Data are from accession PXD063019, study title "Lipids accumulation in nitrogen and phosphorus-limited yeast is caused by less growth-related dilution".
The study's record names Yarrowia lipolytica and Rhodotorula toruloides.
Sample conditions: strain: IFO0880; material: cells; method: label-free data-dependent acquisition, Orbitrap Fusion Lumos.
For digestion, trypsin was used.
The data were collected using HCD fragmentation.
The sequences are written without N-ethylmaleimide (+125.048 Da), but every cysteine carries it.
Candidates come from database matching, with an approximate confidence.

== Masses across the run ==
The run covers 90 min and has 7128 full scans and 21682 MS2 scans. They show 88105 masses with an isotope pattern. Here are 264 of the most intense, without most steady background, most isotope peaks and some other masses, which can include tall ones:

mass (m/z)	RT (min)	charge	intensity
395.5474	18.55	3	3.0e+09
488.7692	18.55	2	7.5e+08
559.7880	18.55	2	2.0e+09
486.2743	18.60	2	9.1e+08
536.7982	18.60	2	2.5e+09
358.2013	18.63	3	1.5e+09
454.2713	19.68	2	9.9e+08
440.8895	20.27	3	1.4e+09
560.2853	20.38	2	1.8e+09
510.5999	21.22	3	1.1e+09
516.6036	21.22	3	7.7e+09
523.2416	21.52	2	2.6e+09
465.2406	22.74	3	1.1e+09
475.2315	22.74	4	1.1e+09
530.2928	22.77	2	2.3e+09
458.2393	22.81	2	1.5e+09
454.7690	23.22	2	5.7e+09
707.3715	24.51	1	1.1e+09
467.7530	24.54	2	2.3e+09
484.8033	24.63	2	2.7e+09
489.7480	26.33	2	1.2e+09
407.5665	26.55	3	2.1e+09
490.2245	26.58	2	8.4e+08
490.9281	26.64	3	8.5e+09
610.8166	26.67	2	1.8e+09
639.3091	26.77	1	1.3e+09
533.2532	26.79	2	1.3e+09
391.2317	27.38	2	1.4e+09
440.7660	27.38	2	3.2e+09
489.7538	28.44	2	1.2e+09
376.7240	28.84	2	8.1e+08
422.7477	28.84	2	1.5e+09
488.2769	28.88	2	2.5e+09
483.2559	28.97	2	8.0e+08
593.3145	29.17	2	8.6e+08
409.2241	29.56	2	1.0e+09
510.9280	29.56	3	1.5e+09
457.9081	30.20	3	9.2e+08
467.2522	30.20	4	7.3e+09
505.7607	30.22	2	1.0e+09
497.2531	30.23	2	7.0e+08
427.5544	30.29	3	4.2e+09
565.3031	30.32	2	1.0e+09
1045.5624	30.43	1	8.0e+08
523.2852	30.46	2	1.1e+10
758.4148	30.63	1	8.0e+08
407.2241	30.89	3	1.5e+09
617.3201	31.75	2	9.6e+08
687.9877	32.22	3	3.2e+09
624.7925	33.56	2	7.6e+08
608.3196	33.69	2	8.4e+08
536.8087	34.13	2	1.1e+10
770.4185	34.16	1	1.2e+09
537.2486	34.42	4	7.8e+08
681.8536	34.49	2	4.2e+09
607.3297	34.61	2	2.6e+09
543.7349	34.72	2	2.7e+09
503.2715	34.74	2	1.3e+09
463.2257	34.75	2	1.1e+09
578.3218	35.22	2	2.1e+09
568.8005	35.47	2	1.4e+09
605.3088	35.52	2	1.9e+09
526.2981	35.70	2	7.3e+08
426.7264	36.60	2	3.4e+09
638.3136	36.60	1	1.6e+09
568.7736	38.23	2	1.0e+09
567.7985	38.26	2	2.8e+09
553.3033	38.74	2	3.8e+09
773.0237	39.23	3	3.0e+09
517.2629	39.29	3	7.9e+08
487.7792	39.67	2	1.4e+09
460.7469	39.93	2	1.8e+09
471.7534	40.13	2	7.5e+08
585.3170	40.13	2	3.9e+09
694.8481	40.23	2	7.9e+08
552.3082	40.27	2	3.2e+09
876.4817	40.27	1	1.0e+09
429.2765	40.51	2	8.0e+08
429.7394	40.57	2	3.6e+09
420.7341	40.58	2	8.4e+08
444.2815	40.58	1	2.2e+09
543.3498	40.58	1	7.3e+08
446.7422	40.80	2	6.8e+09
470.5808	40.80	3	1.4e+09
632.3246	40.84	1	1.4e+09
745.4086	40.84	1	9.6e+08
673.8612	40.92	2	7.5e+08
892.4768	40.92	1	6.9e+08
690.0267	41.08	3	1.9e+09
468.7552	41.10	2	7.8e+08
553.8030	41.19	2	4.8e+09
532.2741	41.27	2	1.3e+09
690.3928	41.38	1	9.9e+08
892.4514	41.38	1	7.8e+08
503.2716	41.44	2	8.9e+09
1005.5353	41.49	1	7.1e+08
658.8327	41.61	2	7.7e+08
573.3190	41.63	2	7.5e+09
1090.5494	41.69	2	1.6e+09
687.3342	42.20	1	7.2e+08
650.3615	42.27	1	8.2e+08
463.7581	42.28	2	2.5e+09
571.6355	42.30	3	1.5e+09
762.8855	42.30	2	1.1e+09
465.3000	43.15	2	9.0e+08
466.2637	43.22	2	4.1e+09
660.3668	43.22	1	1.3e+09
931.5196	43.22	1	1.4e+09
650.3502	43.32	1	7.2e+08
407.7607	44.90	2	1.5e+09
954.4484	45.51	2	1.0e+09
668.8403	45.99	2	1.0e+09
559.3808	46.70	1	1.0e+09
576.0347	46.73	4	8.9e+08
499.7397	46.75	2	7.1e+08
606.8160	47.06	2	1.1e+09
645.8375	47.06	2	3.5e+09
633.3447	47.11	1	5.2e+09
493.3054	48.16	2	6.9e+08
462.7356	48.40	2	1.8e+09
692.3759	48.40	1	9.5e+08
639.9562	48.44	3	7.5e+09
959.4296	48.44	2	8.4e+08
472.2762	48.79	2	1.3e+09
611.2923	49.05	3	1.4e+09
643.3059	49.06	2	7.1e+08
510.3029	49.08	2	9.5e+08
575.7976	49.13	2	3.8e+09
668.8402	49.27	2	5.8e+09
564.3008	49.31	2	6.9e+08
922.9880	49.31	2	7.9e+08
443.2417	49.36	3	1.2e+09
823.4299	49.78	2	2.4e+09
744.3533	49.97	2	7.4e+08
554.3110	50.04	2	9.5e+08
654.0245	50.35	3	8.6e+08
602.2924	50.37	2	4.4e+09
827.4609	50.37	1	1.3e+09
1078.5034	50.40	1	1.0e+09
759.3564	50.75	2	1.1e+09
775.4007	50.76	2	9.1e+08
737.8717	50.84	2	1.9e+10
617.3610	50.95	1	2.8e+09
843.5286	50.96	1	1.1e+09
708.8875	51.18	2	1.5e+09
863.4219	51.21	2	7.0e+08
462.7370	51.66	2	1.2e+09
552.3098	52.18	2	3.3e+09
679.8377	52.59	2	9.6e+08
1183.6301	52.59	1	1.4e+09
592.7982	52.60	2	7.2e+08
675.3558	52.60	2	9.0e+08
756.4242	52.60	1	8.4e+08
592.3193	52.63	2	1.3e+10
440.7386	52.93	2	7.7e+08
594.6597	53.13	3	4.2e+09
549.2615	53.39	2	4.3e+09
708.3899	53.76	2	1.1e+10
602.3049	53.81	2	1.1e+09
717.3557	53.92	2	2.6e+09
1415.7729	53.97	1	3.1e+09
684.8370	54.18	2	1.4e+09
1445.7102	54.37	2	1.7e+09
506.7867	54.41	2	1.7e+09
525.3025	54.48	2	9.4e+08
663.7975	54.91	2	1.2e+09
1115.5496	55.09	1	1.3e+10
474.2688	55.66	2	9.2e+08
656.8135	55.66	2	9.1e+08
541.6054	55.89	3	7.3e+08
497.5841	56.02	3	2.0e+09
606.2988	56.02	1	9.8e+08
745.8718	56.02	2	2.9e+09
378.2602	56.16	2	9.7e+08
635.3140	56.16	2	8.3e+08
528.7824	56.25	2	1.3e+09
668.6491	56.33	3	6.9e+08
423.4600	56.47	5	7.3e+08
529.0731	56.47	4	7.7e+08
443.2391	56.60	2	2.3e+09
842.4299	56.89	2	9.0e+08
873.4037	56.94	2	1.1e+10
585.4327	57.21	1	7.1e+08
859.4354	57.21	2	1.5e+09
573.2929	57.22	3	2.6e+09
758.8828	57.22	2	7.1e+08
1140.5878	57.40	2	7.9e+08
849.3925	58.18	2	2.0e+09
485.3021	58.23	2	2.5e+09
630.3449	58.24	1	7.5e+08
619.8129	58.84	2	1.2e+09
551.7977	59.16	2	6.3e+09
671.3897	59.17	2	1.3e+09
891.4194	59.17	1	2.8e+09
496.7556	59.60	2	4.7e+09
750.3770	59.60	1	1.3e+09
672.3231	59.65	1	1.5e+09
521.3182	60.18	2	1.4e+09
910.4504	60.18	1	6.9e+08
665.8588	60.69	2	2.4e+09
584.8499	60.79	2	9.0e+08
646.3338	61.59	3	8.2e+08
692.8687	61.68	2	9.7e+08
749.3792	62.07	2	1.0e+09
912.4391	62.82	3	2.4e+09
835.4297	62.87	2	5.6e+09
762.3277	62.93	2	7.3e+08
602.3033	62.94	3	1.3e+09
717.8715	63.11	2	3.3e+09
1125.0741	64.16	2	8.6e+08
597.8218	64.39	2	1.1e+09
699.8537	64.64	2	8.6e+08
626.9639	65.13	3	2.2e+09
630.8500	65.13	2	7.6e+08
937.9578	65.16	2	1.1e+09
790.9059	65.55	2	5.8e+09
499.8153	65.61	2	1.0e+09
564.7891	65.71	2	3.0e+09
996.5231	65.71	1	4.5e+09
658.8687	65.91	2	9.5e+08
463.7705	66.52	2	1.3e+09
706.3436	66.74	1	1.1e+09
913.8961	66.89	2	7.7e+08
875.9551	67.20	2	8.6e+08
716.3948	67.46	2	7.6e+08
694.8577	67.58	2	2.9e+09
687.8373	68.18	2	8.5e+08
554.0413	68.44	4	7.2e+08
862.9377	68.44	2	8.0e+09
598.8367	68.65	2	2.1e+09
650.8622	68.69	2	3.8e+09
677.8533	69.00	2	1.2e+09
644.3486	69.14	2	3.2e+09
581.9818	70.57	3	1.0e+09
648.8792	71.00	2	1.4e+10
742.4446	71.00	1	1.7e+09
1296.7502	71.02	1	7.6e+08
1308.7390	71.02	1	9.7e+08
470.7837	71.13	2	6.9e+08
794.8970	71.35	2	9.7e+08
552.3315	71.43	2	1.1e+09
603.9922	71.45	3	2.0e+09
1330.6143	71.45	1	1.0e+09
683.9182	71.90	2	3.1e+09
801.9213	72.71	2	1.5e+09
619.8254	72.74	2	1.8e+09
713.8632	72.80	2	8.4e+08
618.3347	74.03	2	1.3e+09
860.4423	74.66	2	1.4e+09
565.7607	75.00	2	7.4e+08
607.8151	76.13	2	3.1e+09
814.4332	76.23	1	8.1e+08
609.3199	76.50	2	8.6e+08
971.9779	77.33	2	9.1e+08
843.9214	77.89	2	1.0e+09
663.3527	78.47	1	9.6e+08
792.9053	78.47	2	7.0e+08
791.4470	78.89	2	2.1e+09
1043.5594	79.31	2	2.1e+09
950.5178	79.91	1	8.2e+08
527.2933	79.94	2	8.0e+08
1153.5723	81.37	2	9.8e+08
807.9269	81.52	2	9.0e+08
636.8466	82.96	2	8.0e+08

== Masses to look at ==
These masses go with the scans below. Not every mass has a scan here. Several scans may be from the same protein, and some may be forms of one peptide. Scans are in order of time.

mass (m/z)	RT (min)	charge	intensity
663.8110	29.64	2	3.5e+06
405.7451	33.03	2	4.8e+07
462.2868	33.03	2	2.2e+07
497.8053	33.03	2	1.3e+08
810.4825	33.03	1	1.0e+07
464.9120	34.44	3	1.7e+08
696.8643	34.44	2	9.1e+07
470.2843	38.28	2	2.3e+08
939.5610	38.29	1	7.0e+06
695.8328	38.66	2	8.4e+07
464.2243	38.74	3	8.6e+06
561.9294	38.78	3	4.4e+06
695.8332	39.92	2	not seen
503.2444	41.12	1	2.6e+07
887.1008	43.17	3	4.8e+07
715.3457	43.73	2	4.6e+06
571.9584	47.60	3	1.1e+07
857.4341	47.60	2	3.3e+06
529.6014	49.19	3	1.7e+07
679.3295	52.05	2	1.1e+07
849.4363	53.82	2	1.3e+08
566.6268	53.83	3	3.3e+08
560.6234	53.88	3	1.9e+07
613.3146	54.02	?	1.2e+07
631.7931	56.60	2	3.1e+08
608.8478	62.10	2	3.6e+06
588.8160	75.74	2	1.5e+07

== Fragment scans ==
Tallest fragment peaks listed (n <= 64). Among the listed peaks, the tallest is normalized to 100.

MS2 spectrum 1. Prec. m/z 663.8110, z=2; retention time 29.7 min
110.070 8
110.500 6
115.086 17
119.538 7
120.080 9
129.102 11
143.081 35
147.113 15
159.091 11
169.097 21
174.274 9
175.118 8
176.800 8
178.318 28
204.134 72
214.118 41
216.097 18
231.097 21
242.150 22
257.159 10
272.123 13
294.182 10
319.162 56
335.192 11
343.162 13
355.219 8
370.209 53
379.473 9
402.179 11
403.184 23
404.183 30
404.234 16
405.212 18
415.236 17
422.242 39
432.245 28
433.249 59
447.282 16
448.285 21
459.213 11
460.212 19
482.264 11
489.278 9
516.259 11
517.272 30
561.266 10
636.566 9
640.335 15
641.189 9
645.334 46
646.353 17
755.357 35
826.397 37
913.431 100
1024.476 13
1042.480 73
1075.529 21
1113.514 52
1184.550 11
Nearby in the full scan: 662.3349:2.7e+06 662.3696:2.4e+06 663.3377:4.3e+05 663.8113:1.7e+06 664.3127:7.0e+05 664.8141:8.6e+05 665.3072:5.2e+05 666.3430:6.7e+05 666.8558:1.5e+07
What each peak is:
115.086 a2
120.080 imm(F)
129.102 y1-18
143.081 b2
147.113 y1
214.118 b3
272.123 internal AAE
335.192 y3
343.162 internal AAAE
482.264 y4
640.335 y6
755.357 y7
826.397 y8
913.431 y9
1024.476 y10-18
1042.480 y10
1113.514 y11
1184.550 y12
Top hit: AAAAESADSAFTSK
Confidence in the match: very high

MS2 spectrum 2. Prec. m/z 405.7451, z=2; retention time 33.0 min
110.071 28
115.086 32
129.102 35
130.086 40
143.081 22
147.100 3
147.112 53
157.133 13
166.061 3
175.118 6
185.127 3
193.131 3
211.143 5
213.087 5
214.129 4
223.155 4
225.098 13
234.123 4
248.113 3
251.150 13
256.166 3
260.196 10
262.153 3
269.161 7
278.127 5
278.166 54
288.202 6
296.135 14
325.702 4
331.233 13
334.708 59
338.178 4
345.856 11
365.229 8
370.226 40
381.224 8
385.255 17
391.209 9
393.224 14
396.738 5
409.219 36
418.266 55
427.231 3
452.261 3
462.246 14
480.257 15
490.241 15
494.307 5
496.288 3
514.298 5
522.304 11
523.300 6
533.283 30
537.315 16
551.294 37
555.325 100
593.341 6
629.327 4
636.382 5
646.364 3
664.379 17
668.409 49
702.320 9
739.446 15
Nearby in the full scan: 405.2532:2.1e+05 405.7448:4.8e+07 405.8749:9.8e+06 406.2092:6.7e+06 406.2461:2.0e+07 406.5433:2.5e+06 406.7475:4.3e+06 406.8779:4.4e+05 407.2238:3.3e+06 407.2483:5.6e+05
What each peak is:
110.071 imm(H)
115.086 a2
129.102 y1-18
130.086 y1-17
143.081 b2
147.112 y1
157.133 internal AI-28
185.127 internal AI
223.155 internal IH-28
225.098 internal HS
251.150 internal IH
256.166 b3
260.196 y2
269.161 y5-18^2
278.127 internal HSA-18
278.166 y5^2
296.135 internal HSA
325.702 y6-18^2
331.233 y3
334.708 y6^2
365.229 a4
370.226 y7^2
393.224 b4
396.738 p-18^2
409.219 internal AIHS
418.266 y4
452.261 a5
462.246 b5-18
480.257 b5
523.300 a6
533.283 b6-18
537.315 y5-18
551.294 b6
555.325 y5
636.382 a7
646.364 b7-18
664.379 b7
668.409 y6
739.446 y7
Top hit: AAIHSAIK
Confidence in the match: very high

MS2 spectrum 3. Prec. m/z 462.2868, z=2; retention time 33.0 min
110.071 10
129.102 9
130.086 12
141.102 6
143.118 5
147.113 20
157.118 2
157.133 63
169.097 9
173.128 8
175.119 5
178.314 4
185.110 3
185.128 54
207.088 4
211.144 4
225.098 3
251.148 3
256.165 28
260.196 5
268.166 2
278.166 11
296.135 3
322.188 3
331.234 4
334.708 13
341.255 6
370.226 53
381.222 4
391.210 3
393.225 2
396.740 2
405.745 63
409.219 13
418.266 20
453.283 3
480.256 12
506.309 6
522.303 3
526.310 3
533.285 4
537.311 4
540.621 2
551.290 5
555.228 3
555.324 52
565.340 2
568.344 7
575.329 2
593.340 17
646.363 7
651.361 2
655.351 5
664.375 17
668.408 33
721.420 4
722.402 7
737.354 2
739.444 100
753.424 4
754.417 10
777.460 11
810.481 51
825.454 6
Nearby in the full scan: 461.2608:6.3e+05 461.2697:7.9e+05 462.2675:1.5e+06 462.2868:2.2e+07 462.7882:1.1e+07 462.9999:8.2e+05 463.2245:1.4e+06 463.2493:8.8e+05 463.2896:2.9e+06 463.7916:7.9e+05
Against scan 2, this peptide measures about 113.08 Da heavier. The two peak together, so the shorter may have broken off the longer in the ion source. The peaks in common include that scan's y3, y4, y5, y5^2, y6, y6^2, y7 and y7^2. Moved by the same mass: that scan's b2 to 256.165 (b3 here), b4 to 506.309 (b5 here), b5 to 593.340 (b6 here), b6 to 664.375 (b7 here), b7 to 777.460 (b8 here).
What each peak is:
110.071 imm(H)
129.102 y1-18
130.086 y1-17
147.113 y1
157.133 a2
185.128 b2
207.088 internal HS-18
225.098 internal HS
251.148 internal IH
256.165 b3
260.196 y2
278.166 y5^2
296.135 internal HSA
322.188 internal AIH
331.234 y3
334.708 y6^2
370.226 y7^2
393.225 internal AAIH
396.740 y8-18^2
405.745 y8^2
409.219 internal AIHS
418.266 y4
453.283 p-18^2
506.309 b5
537.311 y5-18
555.324 y5
575.329 b6-18
593.340 b6
646.363 b7-18
664.375 b7
668.408 y6
739.444 y7
777.460 b8
810.481 y8
Top hit: LAAIHSAIK
Confidence in the match: very high

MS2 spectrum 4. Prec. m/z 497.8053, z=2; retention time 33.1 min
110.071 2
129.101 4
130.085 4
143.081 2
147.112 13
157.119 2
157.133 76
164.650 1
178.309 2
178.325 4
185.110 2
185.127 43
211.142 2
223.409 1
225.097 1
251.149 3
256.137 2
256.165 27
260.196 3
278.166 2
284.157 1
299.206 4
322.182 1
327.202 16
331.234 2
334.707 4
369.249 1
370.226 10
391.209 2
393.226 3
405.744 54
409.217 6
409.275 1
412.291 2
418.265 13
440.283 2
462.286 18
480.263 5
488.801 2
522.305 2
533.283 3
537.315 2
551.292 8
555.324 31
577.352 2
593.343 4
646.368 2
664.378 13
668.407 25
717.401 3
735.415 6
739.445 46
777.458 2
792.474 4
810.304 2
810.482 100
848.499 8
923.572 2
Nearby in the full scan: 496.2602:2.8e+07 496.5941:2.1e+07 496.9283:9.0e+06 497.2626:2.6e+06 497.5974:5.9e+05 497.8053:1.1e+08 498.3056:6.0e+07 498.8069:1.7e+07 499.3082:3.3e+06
Against scan 3, this peptide measures about 71.04 Da heavier. The two peak together, so the shorter may have broken off the longer in the ion source. Recurring here: scan 3's y5, y5^2, y6, y6^2, y7, y7^2, y8 and y8^2. Shifted by that mass: scan 3's b2 to 256.165 (b3 here), b3 to 327.202 (b4 here), b6 to 664.378 (b7 here), b7 to 735.415 (b8 here), b8 to 848.499 (b9 here).
What each peak is:
110.071 imm(H)
129.101 y1-18
130.085 y1-17
143.081 internal AA
147.112 y1
157.133 a2
185.127 b2
225.097 internal HS
251.149 internal IH
256.165 b3
260.196 y2
278.166 y5^2
299.206 a4
327.202 b4
331.234 y3
334.707 y6^2
369.249 internal LAAI
370.226 y7^2
393.226 internal AAIH
405.744 y8^2
409.217 internal AIHS
412.291 a5
418.265 y4
440.283 b5
462.286 y9^2
488.801 p-18^2
537.315 y5-18
555.324 y5
646.368 b7-18
664.378 b7
668.407 y6
717.401 b8-18
735.415 b8
739.445 y7
792.474 y8-18
810.482 y8
848.499 b9
923.572 y9
Top hit: ALAAIHSAIK
Confidence in the match: very high

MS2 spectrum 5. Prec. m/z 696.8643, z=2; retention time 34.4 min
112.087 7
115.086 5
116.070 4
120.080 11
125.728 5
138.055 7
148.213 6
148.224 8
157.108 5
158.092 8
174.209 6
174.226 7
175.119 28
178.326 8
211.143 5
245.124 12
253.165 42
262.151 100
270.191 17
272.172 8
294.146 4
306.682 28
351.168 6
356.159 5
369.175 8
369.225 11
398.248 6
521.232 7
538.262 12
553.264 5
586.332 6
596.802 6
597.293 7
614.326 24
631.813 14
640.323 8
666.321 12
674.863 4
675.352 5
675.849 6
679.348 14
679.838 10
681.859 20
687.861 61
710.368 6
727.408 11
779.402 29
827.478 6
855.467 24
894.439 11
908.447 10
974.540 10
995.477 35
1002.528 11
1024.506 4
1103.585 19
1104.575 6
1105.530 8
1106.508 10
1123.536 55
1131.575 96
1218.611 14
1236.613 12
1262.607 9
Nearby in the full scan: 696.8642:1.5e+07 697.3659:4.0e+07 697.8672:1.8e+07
What each peak is:
112.087 imm(R-17)
120.080 imm(F)
157.108 y1-18
158.092 y1-17
175.119 y1
245.124 y2-17
253.165 b2-17
262.151 y2
270.191 b2
398.248 b3
521.232 y4-17
538.262 y4
553.264 y9-18^2
586.332 a5
597.293 b5-17
614.326 b5
631.813 y10-17^2
640.323 y10^2
666.321 y5
687.861 p-18^2
727.408 b6
779.402 y6
855.467 b7
908.447 y7
974.540 a8
995.477 y8
1002.528 b8
1103.585 a9
1105.530 y9-18
1106.508 y9-17
1123.536 y9
1131.575 b9
1218.611 b10
1262.607 y10-17
Top hit: LRQSELQFESR
Confidence in the match: very high

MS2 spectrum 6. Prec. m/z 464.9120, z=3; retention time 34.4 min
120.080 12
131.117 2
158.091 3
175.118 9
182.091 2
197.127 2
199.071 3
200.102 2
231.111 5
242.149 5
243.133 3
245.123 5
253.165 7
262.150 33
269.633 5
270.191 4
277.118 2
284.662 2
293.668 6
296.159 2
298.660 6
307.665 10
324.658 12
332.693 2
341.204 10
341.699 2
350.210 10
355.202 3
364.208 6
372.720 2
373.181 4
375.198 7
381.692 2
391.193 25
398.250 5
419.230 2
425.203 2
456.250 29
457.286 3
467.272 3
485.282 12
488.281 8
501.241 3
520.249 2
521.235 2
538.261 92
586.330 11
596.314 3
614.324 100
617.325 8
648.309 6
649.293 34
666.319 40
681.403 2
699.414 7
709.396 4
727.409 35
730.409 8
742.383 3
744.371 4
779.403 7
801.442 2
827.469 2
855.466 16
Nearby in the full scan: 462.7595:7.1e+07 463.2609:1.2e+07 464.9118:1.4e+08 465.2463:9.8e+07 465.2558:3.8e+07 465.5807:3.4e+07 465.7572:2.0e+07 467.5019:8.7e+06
Same neutral mass as scan 5, in a different charge state and at about the same time. Recurring here: scan 5's b5, b6, b7, y1, y2, y4, y5 and y6.
What each peak is:
120.080 imm(F)
158.091 y1-17
175.118 y1
242.149 internal LQ
243.133 internal EL
245.123 y2-17
253.165 b2-17
262.150 y2
269.633 y4^2
270.191 b2
277.118 internal FE
298.660 b5-18^2
307.665 b5^2
324.658 y5-18^2
355.202 b6-18^2
364.208 b6^2
373.181 y3-18
381.692 y6-17^2
391.193 y3
398.250 b3
419.230 b7-18^2
457.286 a4
467.272 b4-18
485.282 b4
501.241 internal RQSE
520.249 y4-18
521.235 y4-17
538.261 y4
586.330 a5
596.314 b5-18
614.324 b5
648.309 y5-18
649.293 y5-17
666.319 y5
699.414 a6
709.396 b6-18
727.409 b6
779.403 y6
827.469 a7
855.466 b7
Top hit: LRQSELQFESR
Confidence in the match: very high

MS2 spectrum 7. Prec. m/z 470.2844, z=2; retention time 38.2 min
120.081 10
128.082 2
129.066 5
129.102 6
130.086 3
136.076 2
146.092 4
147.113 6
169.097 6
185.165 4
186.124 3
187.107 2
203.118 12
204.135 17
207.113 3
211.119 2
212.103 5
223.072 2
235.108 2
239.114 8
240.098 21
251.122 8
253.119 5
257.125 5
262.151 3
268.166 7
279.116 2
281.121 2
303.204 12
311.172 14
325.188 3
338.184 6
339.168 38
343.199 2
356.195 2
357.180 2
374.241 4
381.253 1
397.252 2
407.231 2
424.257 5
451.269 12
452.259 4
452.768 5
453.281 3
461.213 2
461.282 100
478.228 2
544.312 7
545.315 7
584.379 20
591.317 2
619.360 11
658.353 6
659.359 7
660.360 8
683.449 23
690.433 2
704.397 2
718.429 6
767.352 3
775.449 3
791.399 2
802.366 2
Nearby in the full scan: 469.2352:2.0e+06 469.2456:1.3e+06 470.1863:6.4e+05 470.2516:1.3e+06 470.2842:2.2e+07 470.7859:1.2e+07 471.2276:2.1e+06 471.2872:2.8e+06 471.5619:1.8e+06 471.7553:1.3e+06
What each peak is:
129.102 y1-18
130.086 y1-17
147.113 y1
169.097 internal PA
186.124 y2-18
187.107 y2-17
204.135 y2
239.114 b2-18
240.098 b2-17
257.125 b2
268.166 internal PAV
303.204 y3
325.188 internal PAVG
338.184 b3-18
339.168 b3-17
356.195 b3
374.241 y4
381.253 internal VIPA
451.269 b4-18
461.282 p-18^2
584.379 y6
619.360 b6-18
683.449 y7
718.429 b7-18
775.449 b8-18
Top hit: QQVIPAVGK
Confidence in the match: very high

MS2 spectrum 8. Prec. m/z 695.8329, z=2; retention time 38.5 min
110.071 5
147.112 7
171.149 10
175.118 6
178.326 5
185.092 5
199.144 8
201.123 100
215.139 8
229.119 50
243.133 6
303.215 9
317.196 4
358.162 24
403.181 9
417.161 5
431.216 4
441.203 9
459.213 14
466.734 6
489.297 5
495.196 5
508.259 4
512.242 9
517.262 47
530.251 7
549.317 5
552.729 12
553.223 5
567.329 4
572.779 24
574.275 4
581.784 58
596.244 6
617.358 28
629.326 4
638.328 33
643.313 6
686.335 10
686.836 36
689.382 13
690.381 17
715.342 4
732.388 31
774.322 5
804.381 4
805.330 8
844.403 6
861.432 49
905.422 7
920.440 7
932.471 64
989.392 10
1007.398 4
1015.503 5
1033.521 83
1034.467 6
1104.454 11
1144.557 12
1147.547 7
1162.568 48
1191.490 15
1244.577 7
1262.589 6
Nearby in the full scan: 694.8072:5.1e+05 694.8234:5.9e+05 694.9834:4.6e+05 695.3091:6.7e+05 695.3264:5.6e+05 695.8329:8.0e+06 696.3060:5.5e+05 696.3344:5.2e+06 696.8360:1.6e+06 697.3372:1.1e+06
What each peak is:
147.112 y1
201.123 a2
229.119 b2
303.215 y2
358.162 b3
431.216 y6^2
441.203 b4-18
459.213 b4
466.734 y7^2
489.297 y3
508.259 y8-18^2
512.242 b5-18
517.262 y8^2
530.251 b5
572.779 y9-18^2
581.784 y9^2
617.358 y4
629.326 y10-18^2
638.328 y10^2
686.836 p-18^2
732.388 y5
774.322 b7
844.403 y6-17
861.432 y6
932.471 y7
1015.503 y8-18
1033.521 y8
1144.557 y9-18
1162.568 y9
1244.577 b10
Top hit: DLETAEDQWRK
Confidence in the match: very high

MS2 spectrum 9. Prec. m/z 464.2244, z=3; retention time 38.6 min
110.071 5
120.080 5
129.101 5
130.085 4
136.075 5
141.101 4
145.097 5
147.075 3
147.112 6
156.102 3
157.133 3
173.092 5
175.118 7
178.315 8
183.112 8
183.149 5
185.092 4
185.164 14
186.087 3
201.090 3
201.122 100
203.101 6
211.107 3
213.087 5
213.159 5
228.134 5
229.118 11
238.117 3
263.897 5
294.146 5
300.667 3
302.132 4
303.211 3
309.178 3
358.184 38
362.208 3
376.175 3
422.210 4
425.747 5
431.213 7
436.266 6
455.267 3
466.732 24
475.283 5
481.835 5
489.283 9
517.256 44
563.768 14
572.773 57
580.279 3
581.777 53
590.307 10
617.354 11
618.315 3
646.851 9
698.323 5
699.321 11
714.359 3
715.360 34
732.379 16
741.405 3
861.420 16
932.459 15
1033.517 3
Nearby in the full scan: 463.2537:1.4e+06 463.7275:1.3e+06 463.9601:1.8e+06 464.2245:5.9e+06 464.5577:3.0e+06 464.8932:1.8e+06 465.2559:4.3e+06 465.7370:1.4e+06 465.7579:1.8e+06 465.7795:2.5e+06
The same neutral mass as scan 8, at another charge and at about the same time. The peaks in common include scan 8's y5, y6, y6^2, y7, y7^2, y8, y8^2 and y9^2.
What each peak is:
129.101 y1-18
130.085 y1-17
145.097 internal TA-28
147.112 y1
173.092 internal TA
201.122 a2
211.107 b2-18
229.118 b2
300.667 y4-17^2
302.132 internal ETA
303.211 y2
309.178 y4^2
358.184 y5-17^2
422.210 y6-18^2
431.213 y6^2
466.732 y7^2
517.256 y8^2
572.773 y9-18^2
581.777 y9^2
617.354 y4
714.359 y5-18
715.360 y5-17
732.379 y5
861.420 y6
932.459 y7
1033.517 y8
Top hit: DLETAEDQWRK
Confidence in the match: very high

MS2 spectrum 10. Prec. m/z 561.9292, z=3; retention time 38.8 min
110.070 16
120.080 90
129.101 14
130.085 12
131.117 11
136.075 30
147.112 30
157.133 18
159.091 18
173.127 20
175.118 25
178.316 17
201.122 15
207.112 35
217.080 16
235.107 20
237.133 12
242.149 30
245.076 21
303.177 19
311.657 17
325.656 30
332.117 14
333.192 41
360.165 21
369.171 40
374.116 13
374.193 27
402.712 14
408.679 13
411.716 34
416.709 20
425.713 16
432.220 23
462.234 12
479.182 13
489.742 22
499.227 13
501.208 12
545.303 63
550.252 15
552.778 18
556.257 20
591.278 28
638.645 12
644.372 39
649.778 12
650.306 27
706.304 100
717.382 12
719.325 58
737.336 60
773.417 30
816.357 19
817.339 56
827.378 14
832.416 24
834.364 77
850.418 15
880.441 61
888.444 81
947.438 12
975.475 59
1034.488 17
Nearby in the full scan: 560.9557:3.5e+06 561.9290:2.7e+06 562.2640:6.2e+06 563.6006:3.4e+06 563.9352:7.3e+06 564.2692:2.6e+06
What each peak is:
110.070 imm(H)
120.080 imm(F)
129.101 y1-18
130.085 y1-17
147.112 y1
159.091 imm(W)
173.127 internal SL-28
201.122 internal SL
217.080 internal ES
237.133 b2
242.149 internal LQ
245.076 internal DE
325.656 b5^2
333.192 y2
360.165 b6-18^2
369.171 b6^2
374.116 internal DEE
374.193 b3
408.679 y6-18^2
416.709 b7-18^2
425.713 b7^2
462.234 y3
489.742 b8^2
501.208 internal HFES
556.257 p-17^3
591.278 y4
650.306 b5
706.304 y5
719.325 b6-18
737.336 b6
816.357 y6-18
817.339 y6-17
832.416 b7-18
834.364 y6
850.418 b7
947.438 y7
1034.488 y8
Top hit: VHHFESLQDEEWK
Confidence in the match: very high

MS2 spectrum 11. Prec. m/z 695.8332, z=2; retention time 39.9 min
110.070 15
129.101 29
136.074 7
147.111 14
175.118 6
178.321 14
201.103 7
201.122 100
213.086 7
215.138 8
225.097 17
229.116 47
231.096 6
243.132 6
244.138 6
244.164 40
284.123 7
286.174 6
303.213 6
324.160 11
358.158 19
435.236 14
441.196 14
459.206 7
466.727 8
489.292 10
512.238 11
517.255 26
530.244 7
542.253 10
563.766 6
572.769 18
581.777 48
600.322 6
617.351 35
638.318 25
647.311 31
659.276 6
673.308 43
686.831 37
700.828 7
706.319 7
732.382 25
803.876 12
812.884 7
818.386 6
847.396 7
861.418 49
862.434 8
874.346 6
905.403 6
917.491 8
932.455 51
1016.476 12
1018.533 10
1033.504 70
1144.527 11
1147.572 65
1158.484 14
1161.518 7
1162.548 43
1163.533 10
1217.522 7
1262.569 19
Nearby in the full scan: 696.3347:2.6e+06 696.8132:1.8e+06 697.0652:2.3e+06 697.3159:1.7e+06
The same neutral mass as scan 9, at another charge. Recurring here: that scan's y4, y5, y6, y7, y7^2, y8, y8^2 and y9^2.
What each peak is:
129.101 y1-18
147.111 y1
201.122 a2
213.086 internal ET-18
215.138 internal LE-28
229.116 b2
231.096 internal ET
243.132 internal LE
303.213 y2
358.158 b3
441.196 b4-18
459.206 b4
466.727 y7^2
489.292 y3
512.238 b5-18
517.255 y8^2
530.244 b5
572.769 y9-18^2
581.777 y9^2
600.322 y4-17
617.351 y4
638.318 y10^2
686.831 p-18^2
732.382 y5
861.418 y6
932.455 y7
1016.476 y8-17
1033.504 y8
1144.527 y9-18
1162.548 y9
Top hit: DLETAEDQWRK
Confidence in the match: very high

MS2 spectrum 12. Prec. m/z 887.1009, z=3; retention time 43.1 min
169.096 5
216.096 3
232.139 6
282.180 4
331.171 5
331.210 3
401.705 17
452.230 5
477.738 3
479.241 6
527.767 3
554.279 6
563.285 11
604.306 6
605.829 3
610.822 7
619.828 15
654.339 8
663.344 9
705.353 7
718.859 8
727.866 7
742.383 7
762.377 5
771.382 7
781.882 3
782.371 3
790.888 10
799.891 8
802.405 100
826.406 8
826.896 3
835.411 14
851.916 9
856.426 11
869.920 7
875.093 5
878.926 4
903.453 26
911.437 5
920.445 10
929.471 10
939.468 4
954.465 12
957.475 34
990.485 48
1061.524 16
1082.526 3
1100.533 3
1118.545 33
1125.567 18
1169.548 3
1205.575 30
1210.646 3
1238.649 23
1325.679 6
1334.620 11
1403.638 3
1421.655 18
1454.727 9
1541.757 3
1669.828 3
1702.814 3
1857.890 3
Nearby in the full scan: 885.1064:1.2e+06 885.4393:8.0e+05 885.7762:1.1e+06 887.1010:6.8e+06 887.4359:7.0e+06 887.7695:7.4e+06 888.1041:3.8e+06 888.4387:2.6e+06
What each peak is:
169.096 internal PA
216.096 internal NT
232.139 y2
282.180 internal PAL
331.171 b3
331.210 y3
401.705 y8^2
452.230 y9^2
479.241 b10^2
527.767 b11^2
563.285 b12^2
604.306 y6
610.822 b13-18^2
619.828 b13^2
654.339 b14-18^2
663.344 b14^2
705.353 y7
718.859 b15-18^2
727.866 b15^2
742.383 b8
762.377 b16-18^2
771.382 b16^2
790.888 b17-18^2
799.891 b17^2
802.405 y8
826.406 b18-18^2
826.896 b18-17^2
835.411 b18^2
851.916 y18^2
856.426 b9
869.920 b19-18^2
878.926 b19^2
903.453 y9
920.445 b20-18^2
939.468 b10-18
957.475 b10
990.485 y10
1061.524 y11
1100.533 b24^2
1118.545 y12
1125.567 b12
1205.575 y13
1210.646 a13
1238.649 b13
1325.679 b14
1334.620 y14
1403.638 y15-18
1421.655 y15
1454.727 b15
1541.757 b16
1669.828 b18
1702.814 y18
1857.890 b20
Top hit: SSRPGSGINTPALSESGASTPTGSEVGR
Confidence in the match: very high

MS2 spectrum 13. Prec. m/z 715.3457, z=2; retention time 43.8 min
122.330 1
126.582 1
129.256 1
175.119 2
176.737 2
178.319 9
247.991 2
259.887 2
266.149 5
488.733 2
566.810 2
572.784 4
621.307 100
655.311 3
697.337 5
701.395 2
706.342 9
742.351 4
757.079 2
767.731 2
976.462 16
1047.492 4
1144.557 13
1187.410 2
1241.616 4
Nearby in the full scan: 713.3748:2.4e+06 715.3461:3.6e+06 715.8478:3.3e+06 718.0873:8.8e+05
What each peak is:
175.119 y1
266.149 internal PPA
488.733 y8^2
572.784 y10^2
621.307 y11^2
655.311 y5
706.342 p-18^2
742.351 y6
976.462 y8
1047.492 y9
1144.557 y10
1241.616 y11
Top hit: STPPAPHSPYYGR
Confidence in the match: very high

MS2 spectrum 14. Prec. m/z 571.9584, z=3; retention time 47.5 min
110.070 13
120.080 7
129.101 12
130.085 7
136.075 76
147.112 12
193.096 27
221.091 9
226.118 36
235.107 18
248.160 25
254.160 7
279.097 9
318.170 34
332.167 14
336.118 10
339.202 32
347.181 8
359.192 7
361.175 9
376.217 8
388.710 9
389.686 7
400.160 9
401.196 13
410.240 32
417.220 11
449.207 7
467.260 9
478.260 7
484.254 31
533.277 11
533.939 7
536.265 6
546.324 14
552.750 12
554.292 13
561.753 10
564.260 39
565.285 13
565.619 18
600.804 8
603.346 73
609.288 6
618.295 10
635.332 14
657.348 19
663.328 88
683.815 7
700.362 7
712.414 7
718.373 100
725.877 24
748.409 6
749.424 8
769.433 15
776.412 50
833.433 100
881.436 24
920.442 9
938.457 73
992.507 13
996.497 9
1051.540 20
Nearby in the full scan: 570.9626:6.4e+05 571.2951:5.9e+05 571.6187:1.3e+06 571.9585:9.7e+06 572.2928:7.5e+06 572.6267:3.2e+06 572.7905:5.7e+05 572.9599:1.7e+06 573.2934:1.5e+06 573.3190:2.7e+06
What each peak is:
129.101 y1-18
130.085 y1-17
136.075 imm(Y)
147.112 y1
193.096 internal GY-28
221.091 internal GY
248.160 y2
254.160 b2
279.097 internal YD
332.167 b5^2
336.118 internal GYD
359.192 y3-17
376.217 y3
388.710 b6^2
401.196 b3
417.220 b7^2
536.265 a4
546.324 y5
564.260 b4
603.346 y6
635.332 a5
663.328 b5
700.362 y7-18
712.414 b6-64
718.373 y7
769.433 b7-64
776.412 b6
833.433 b7
881.436 y8
920.442 y9-18
938.457 y9
996.497 b8
1051.540 y10
Top hit: RPM(ox)YVLGYDGGLQTK
Confidence in the match: very high

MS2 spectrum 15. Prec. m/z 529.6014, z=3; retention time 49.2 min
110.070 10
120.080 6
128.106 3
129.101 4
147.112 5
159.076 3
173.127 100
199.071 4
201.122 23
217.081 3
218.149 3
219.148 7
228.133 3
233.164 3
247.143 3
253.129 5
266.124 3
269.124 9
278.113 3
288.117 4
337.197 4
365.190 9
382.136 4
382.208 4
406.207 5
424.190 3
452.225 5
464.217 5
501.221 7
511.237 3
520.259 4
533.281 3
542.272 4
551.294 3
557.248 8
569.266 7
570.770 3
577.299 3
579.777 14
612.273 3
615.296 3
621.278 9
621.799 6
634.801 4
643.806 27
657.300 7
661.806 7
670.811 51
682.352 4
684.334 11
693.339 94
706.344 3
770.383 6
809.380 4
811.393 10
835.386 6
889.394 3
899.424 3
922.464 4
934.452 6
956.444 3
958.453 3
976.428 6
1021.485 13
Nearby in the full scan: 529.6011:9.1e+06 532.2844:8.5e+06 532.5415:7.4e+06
What each peak is: no assignments
Top hit: no peptide assigned

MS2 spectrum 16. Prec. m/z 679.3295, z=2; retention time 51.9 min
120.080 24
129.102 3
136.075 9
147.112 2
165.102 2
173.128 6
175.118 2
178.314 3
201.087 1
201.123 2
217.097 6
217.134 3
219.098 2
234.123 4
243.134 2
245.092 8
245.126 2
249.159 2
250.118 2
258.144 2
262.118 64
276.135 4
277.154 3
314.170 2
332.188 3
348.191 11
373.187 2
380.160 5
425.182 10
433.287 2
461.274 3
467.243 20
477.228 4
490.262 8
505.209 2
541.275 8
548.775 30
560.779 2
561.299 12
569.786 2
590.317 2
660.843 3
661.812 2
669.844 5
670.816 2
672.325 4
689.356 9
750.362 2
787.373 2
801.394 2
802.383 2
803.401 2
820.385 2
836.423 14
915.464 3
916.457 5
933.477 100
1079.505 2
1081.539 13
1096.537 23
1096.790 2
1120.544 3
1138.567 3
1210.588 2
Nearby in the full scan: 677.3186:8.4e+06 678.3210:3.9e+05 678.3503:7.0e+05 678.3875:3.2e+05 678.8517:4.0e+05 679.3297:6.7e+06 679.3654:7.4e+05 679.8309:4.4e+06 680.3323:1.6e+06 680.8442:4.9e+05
What each peak is:
120.080 imm(F)
129.102 y1-18
136.075 imm(Y)
147.112 y1
201.123 y2-17
217.134 internal PF-28
234.123 a2
245.092 b2-17
245.126 internal PF
262.118 b2
276.135 internal FQ
373.187 internal PFQ
425.182 b3
467.243 y9^2
490.262 y5
505.209 b4-17
548.775 y10^2
561.299 y6
670.816 p-17^2
672.325 y7-17
689.356 y7
836.423 y8
915.464 y9-18
916.457 y9-17
933.477 y9
1079.505 y10-17
1096.537 y10
1210.588 y11
Top hit: FNYPFQAGTNAK
Confidence in the match: very high

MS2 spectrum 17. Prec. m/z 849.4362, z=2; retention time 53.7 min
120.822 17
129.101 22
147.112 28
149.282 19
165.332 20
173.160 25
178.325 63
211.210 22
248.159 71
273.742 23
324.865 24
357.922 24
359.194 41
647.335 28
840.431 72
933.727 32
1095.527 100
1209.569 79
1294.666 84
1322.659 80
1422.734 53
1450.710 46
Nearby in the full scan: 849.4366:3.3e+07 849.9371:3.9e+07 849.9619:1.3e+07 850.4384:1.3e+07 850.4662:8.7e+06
Against scan 14, the neutral mass is about 16.00 Da lighter. Shared peaks include that scan's y1 and y2. Shifted by that mass: scan 14's b5 to 647.335.
What each peak is:
129.101 y1-18
147.112 y1
248.159 y2
359.194 y3-17
647.335 b5
840.431 p-18^2
1095.527 b9
1209.569 b11
1294.666 a12
1322.659 b12
1450.710 b13
Top hit: RPMYVLGYDGGLQTK
Confidence in the match: high

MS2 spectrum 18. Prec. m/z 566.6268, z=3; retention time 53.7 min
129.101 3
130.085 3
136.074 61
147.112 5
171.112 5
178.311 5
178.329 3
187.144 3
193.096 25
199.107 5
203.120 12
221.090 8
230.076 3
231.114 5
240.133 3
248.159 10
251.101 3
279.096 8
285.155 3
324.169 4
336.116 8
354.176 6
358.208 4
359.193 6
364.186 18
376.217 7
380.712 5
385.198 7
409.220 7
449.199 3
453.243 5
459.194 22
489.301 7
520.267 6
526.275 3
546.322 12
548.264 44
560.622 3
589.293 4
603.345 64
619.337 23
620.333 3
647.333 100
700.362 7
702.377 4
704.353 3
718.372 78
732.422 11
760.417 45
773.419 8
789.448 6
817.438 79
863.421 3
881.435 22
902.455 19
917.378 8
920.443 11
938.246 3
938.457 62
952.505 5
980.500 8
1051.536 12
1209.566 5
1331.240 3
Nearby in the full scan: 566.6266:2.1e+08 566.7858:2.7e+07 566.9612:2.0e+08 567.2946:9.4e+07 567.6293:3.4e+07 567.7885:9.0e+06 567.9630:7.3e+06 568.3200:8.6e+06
Same neutral mass as scan 17, at another charge and at about the same time. Recurring here: that scan's b5, b11, y1 and y2.
What each peak is:
129.101 y1-18
130.085 y1-17
136.074 imm(Y)
147.112 y1
171.112 internal LG
193.096 internal GY-28
221.090 internal GY
230.076 internal DGG
248.159 y2
251.101 internal YD-28
279.096 internal YD
324.169 b5^2
336.116 internal GYD
358.208 y3-18
359.193 y3-17
376.217 y3
380.712 b6^2
385.198 b3
409.220 b7^2
449.199 internal LGYD
489.301 y4
520.267 a4
526.275 y10^2
546.322 y5
548.264 b4
560.622 p-18^3
603.345 y6
619.337 a5
647.333 b5
700.362 y7-18
718.372 y7
732.422 a6
760.417 b6
817.438 b7
863.421 y8-18
881.435 y8
920.443 y9-18
938.457 y9
952.505 a8
980.500 b8
1051.536 y10
1209.566 b11
Top hit: RPMYVLGYDGGLQTK
Confidence in the match: very high
Probable co-eluting peptide: MVEAIDDLAR [z=2] - b2 231.114, y5 589.293, y6 702.377, y7 773.419, y8 902.455

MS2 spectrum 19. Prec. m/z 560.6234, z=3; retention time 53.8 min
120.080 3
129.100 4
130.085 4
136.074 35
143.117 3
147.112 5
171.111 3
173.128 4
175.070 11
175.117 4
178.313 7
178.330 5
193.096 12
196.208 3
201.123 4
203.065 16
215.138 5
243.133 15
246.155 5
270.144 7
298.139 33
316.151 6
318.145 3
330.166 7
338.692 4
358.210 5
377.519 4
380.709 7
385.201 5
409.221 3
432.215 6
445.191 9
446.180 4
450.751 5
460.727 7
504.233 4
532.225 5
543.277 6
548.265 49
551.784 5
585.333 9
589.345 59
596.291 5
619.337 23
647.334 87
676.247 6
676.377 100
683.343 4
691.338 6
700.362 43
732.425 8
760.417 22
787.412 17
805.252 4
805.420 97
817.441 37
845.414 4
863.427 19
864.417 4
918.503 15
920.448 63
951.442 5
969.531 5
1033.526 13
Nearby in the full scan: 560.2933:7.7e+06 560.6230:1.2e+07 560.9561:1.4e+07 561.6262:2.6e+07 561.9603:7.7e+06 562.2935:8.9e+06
Against scan 18, this peptide measures about 18.01 Da lighter. Shared peaks include scan 18's b3, b4, b5, b6, b6^2, b7, b7^2 and y1. Shifted by that mass: that scan's y3 to 358.210, y6 to 585.333, y7 to 700.362, y8 to 863.427, y9 to 920.448.
What each peak is:
130.085 y1-17
136.074 imm(Y)
143.117 internal LG-28
147.112 y1
171.111 internal LG
358.210 y3
380.709 b6^2
385.201 b3
409.221 b7^2
432.215 y8^2
460.727 y9^2
548.265 b4
585.333 y6
596.291 b11-18^2
619.337 a5
647.334 b5
683.343 y7-17
700.362 y7
732.425 a6
760.417 b6
817.441 b7
845.414 y8-18
863.427 y8
920.448 y9
1033.526 y10
Top hit: RPMYVLGYDGGLQT(-h2o)K
Confidence in the match: moderate
Lower-ranked matches: RPMYVLGYD(-h2o)GGLQTK - very low

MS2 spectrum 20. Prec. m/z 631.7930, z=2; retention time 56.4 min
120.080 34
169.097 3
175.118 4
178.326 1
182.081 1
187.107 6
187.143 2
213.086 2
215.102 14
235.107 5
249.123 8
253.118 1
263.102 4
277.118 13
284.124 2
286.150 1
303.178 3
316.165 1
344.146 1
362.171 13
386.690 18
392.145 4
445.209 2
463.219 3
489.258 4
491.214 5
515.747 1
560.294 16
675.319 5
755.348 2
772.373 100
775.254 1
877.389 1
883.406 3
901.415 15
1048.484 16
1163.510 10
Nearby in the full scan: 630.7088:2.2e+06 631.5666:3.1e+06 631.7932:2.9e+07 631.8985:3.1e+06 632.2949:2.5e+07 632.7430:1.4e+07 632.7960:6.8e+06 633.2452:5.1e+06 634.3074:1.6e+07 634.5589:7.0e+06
What each peak is:
120.080 imm(F)
175.118 y1
187.107 a2
213.086 internal PD
215.102 b2
235.107 internal DF-28
249.123 internal FE-28
263.102 internal DF
277.118 internal FE
284.124 internal PDA
286.150 y2-17
303.178 y2
362.171 b3
386.690 y6^2
392.145 internal DFE
463.219 a4
489.258 y3
491.214 b4
560.294 y4
675.319 y5
755.348 y6-17
772.373 y6
883.406 y7-18
901.415 y7
1048.484 y8
1163.510 y9
Top hit: VDFEPDAWQR
Confidence in the match: very high

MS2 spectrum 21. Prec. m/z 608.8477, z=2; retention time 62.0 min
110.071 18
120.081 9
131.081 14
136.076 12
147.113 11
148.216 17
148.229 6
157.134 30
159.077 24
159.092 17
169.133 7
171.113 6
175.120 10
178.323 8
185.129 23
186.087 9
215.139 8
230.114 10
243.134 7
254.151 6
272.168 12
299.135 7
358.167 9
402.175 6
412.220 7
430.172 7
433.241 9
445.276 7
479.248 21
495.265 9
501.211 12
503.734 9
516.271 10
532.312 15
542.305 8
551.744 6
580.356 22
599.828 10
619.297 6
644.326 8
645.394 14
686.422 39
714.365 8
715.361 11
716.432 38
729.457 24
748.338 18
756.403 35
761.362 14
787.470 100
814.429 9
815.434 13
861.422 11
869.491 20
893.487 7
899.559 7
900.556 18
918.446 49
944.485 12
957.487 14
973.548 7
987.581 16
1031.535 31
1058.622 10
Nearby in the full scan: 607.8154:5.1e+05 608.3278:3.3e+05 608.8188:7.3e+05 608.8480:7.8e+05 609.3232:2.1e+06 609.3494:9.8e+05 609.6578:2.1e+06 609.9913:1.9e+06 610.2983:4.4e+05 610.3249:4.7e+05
What each peak is:
131.081 a2
147.113 y1
159.077 b2
186.087 internal GGA
230.114 b3
299.135 b4-18
412.220 b5-18
445.276 y5
686.422 y8
787.470 y9
900.556 y10
957.487 b12
987.581 y11
1058.622 y12
Top hit: SAASLTGALGGALK
Confidence in the match: very high
Probable co-eluting peptide: RTGNIVDIPVGPDM(ox)LGR [z=3] - y1 175.120, b5 542.305, b7 756.403, y7 761.362, b8 869.491

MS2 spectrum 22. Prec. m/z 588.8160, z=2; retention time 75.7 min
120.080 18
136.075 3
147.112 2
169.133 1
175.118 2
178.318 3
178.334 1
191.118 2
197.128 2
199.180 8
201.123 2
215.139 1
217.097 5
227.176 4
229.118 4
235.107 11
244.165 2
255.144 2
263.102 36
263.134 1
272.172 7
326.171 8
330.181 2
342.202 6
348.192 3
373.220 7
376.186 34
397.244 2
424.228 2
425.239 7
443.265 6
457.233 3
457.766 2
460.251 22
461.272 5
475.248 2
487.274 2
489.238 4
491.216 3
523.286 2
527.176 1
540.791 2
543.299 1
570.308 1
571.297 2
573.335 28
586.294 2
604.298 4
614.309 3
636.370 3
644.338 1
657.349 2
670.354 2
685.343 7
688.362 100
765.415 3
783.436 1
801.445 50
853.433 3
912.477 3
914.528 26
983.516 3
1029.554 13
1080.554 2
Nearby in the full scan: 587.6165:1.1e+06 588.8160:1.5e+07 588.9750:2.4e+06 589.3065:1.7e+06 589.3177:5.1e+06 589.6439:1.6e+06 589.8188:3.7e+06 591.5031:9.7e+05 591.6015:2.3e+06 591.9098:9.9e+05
What each peak is:
120.080 imm(F)
175.118 y1
199.180 internal LI-28
201.123 internal LS
227.176 internal LI
229.118 internal DL
235.107 a2
255.144 y2-17
263.102 b2
272.172 y2
342.202 internal DLI
348.192 a3
373.220 y3
376.186 b3
457.766 y8^2
460.251 y4
573.335 y5
604.298 b5
670.354 y6-18
688.362 y6
783.436 y7-18
801.445 y7
914.528 y8
1029.554 y9
Top hit: FDLIDLSTPR
Confidence in the match: very high
Probable co-eluting peptide: RFFYAPAFEIYGGVK [z=3] - y1 147.112, y5 523.286, b4 614.309, y6 636.370, b5 685.343, y7 765.415, b7 853.433, y8 912.477, y9 983.516

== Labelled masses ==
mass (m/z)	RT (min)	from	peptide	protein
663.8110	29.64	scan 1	AAAAESADSAFTSK	BY PROTMAP: gi|472583546|gb|EMS21179.1| DNA/RNA helicase, DEAD/DEAH box type [Rhodosporidium toruloides NP11] gi|647396907|emb|CDR39593.1| RHTO0S04e06854g1_1 [Rhodosporidium toruloides] (A0A0K3C7H4)
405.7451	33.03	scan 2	AAIHSAIK	BY PROTMAP: gi|472583546|gb|EMS21179.1| DNA/RNA helicase, DEAD/DEAH box type [Rhodosporidium toruloides NP11] gi|647396907|emb|CDR39593.1| RHTO0S04e06854g1_1 [Rhodosporidium toruloides] (A0A0K3C7H4)
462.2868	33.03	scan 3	LAAIHSAIK	BY PROTMAP: gi|472583546|gb|EMS21179.1| DNA/RNA helicase, DEAD/DEAH box type [Rhodosporidium toruloides NP11] gi|647396907|emb|CDR39593.1| RHTO0S04e06854g1_1 [Rhodosporidium toruloides] (A0A0K3C7H4)
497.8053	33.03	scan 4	ALAAIHSAIK	BY PROTMAP: gi|472583546|gb|EMS21179.1| DNA/RNA helicase, DEAD/DEAH box type [Rhodosporidium toruloides NP11] gi|647396907|emb|CDR39593.1| RHTO0S04e06854g1_1 [Rhodosporidium toruloides] (A0A0K3C7H4)
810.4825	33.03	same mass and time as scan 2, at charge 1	AAIHSAIK	BY PROTMAP: gi|472583546|gb|EMS21179.1| DNA/RNA helicase, DEAD/DEAH box type [Rhodosporidium toruloides NP11] gi|647396907|emb|CDR39593.1| RHTO0S04e06854g1_1 [Rhodosporidium toruloides] (A0A0K3C7H4)
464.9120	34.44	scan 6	LRQSELQFESR	BY PROTMAP: gi|472583546|gb|EMS21179.1| DNA/RNA helicase, DEAD/DEAH box type [Rhodosporidium toruloides NP11] gi|647396907|emb|CDR39593.1| RHTO0S04e06854g1_1 [Rhodosporidium toruloides] (A0A0K3C7H4)
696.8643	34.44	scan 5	LRQSELQFESR	BY PROTMAP: gi|472583546|gb|EMS21179.1| DNA/RNA helicase, DEAD/DEAH box type [Rhodosporidium toruloides NP11] gi|647396907|emb|CDR39593.1| RHTO0S04e06854g1_1 [Rhodosporidium toruloides] (A0A0K3C7H4)
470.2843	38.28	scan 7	QQVIPAVGK	BY PROTMAP: gi|472583546|gb|EMS21179.1| DNA/RNA helicase, DEAD/DEAH box type [Rhodosporidium toruloides NP11] gi|647396907|emb|CDR39593.1| RHTO0S04e06854g1_1 [Rhodosporidium toruloides] (A0A0K3C7H4)
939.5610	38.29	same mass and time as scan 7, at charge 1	QQVIPAVGK	BY PROTMAP: gi|472583546|gb|EMS21179.1| DNA/RNA helicase, DEAD/DEAH box type [Rhodosporidium toruloides NP11] gi|647396907|emb|CDR39593.1| RHTO0S04e06854g1_1 [Rhodosporidium toruloides] (A0A0K3C7H4)
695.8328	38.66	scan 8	DLETAEDQWRK	BY PROTMAP: gi|472583546|gb|EMS21179.1| DNA/RNA helicase, DEAD/DEAH box type [Rhodosporidium toruloides NP11] gi|647396907|emb|CDR39593.1| RHTO0S04e06854g1_1 [Rhodosporidium toruloides] (A0A0K3C7H4)
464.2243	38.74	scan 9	DLETAEDQWRK	BY PROTMAP: gi|472583546|gb|EMS21179.1| DNA/RNA helicase, DEAD/DEAH box type [Rhodosporidium toruloides NP11] gi|647396907|emb|CDR39593.1| RHTO0S04e06854g1_1 [Rhodosporidium toruloides] (A0A0K3C7H4)
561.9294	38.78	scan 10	VHHFESLQDEEWK	BY PROTMAP: gi|472583546|gb|EMS21179.1| DNA/RNA helicase, DEAD/DEAH box type [Rhodosporidium toruloides NP11] gi|647396907|emb|CDR39593.1| RHTO0S04e06854g1_1 [Rhodosporidium toruloides] (A0A0K3C7H4)
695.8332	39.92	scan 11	DLETAEDQWRK	BY PROTMAP: gi|472583546|gb|EMS21179.1| DNA/RNA helicase, DEAD/DEAH box type [Rhodosporidium toruloides NP11] gi|647396907|emb|CDR39593.1| RHTO0S04e06854g1_1 [Rhodosporidium toruloides] (A0A0K3C7H4)
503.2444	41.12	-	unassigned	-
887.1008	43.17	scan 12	SSRPGSGINTPALSESGASTPTGSEVGR	BY PROTMAP: gi|472583546|gb|EMS21179.1| DNA/RNA helicase, DEAD/DEAH box type [Rhodosporidium toruloides NP11] gi|647396907|emb|CDR39593.1| RHTO0S04e06854g1_1 [Rhodosporidium toruloides] (A0A0K3C7H4)
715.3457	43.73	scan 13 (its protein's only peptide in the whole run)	STPPAPHSPYYGR	Uncharacterized protein (A0A2T0A656) (rests on one peptide)
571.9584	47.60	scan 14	RPM(ox)YVLGYDGGLQTK	BY PROTMAP: gi|472583546|gb|EMS21179.1| DNA/RNA helicase, DEAD/DEAH box type [Rhodosporidium toruloides NP11] gi|647396907|emb|CDR39593.1| RHTO0S04e06854g1_1 [Rhodosporidium toruloides] (A0A0K3C7H4)
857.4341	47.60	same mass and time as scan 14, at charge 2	RPM(ox)YVLGYDGGLQTK	BY PROTMAP: gi|472583546|gb|EMS21179.1| DNA/RNA helicase, DEAD/DEAH box type [Rhodosporidium toruloides NP11] gi|647396907|emb|CDR39593.1| RHTO0S04e06854g1_1 [Rhodosporidium toruloides] (A0A0K3C7H4)
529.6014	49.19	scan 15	unassigned	-
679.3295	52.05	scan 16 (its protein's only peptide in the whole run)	FNYPFQAGTNAK	Protein phosphatase (A0A2T0A3E9) (rests on one peptide)
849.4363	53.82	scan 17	RPMYVLGYDGGLQTK	BY PROTMAP: gi|472583546|gb|EMS21179.1| DNA/RNA helicase, DEAD/DEAH box type [Rhodosporidium toruloides NP11] gi|647396907|emb|CDR39593.1| RHTO0S04e06854g1_1 [Rhodosporidium toruloides] (A0A0K3C7H4)
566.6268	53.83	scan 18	RPMYVLGYDGGLQTK	BY PROTMAP: gi|472583546|gb|EMS21179.1| DNA/RNA helicase, DEAD/DEAH box type [Rhodosporidium toruloides NP11] gi|647396907|emb|CDR39593.1| RHTO0S04e06854g1_1 [Rhodosporidium toruloides] (A0A0K3C7H4)
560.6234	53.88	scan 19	RPMYVLGYDGGLQT(-h2o)K (site uncertain)	BY PROTMAP: gi|472583546|gb|EMS21179.1| DNA/RNA helicase, DEAD/DEAH box type [Rhodosporidium toruloides NP11] gi|647396907|emb|CDR39593.1| RHTO0S04e06854g1_1 [Rhodosporidium toruloides] (A0A0K3C7H4)
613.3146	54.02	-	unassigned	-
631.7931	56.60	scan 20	VDFEPDAWQR	BY PROTMAP: gi|472583546|gb|EMS21179.1| DNA/RNA helicase, DEAD/DEAH box type [Rhodosporidium toruloides NP11] gi|647396907|emb|CDR39593.1| RHTO0S04e06854g1_1 [Rhodosporidium toruloides] (A0A0K3C7H4)
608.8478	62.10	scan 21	SAASLTGALGGALK	BY PROTMAP: gi|472583546|gb|EMS21179.1| DNA/RNA helicase, DEAD/DEAH box type [Rhodosporidium toruloides NP11] gi|647396907|emb|CDR39593.1| RHTO0S04e06854g1_1 [Rhodosporidium toruloides] (A0A0K3C7H4)
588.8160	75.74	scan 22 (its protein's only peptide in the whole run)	FDLIDLSTPR	Zinc finger Mcm10/DnaG-type domain-containing protein (A0A2S9ZZ15) (rests on one peptide)

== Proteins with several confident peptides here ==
- Scans 1, 2, 3, 4, 5, 6, 7, 8, 9, 10, 11, 12, 14, 17, 18, 19, 20 and 21: 12 peptides of BY PROTMAP: gi|472583546|gb|EMS21179.1| DNA/RNA helicase, DEAD/DEAH box type [Rhodosporidium toruloides NP11] gi|647396907|emb|CDR39593.1| RHTO0S04e06854g1_1 [Rhodosporidium toruloides] (FGENESH: predicted gene_1.276, A0A0K3C7H4). These scans cover residues 141-153, 160-174, 511-533, 549-576, 848-857, 1230-1240, 1640-1664 and 1750-1759 of its 1831 residues.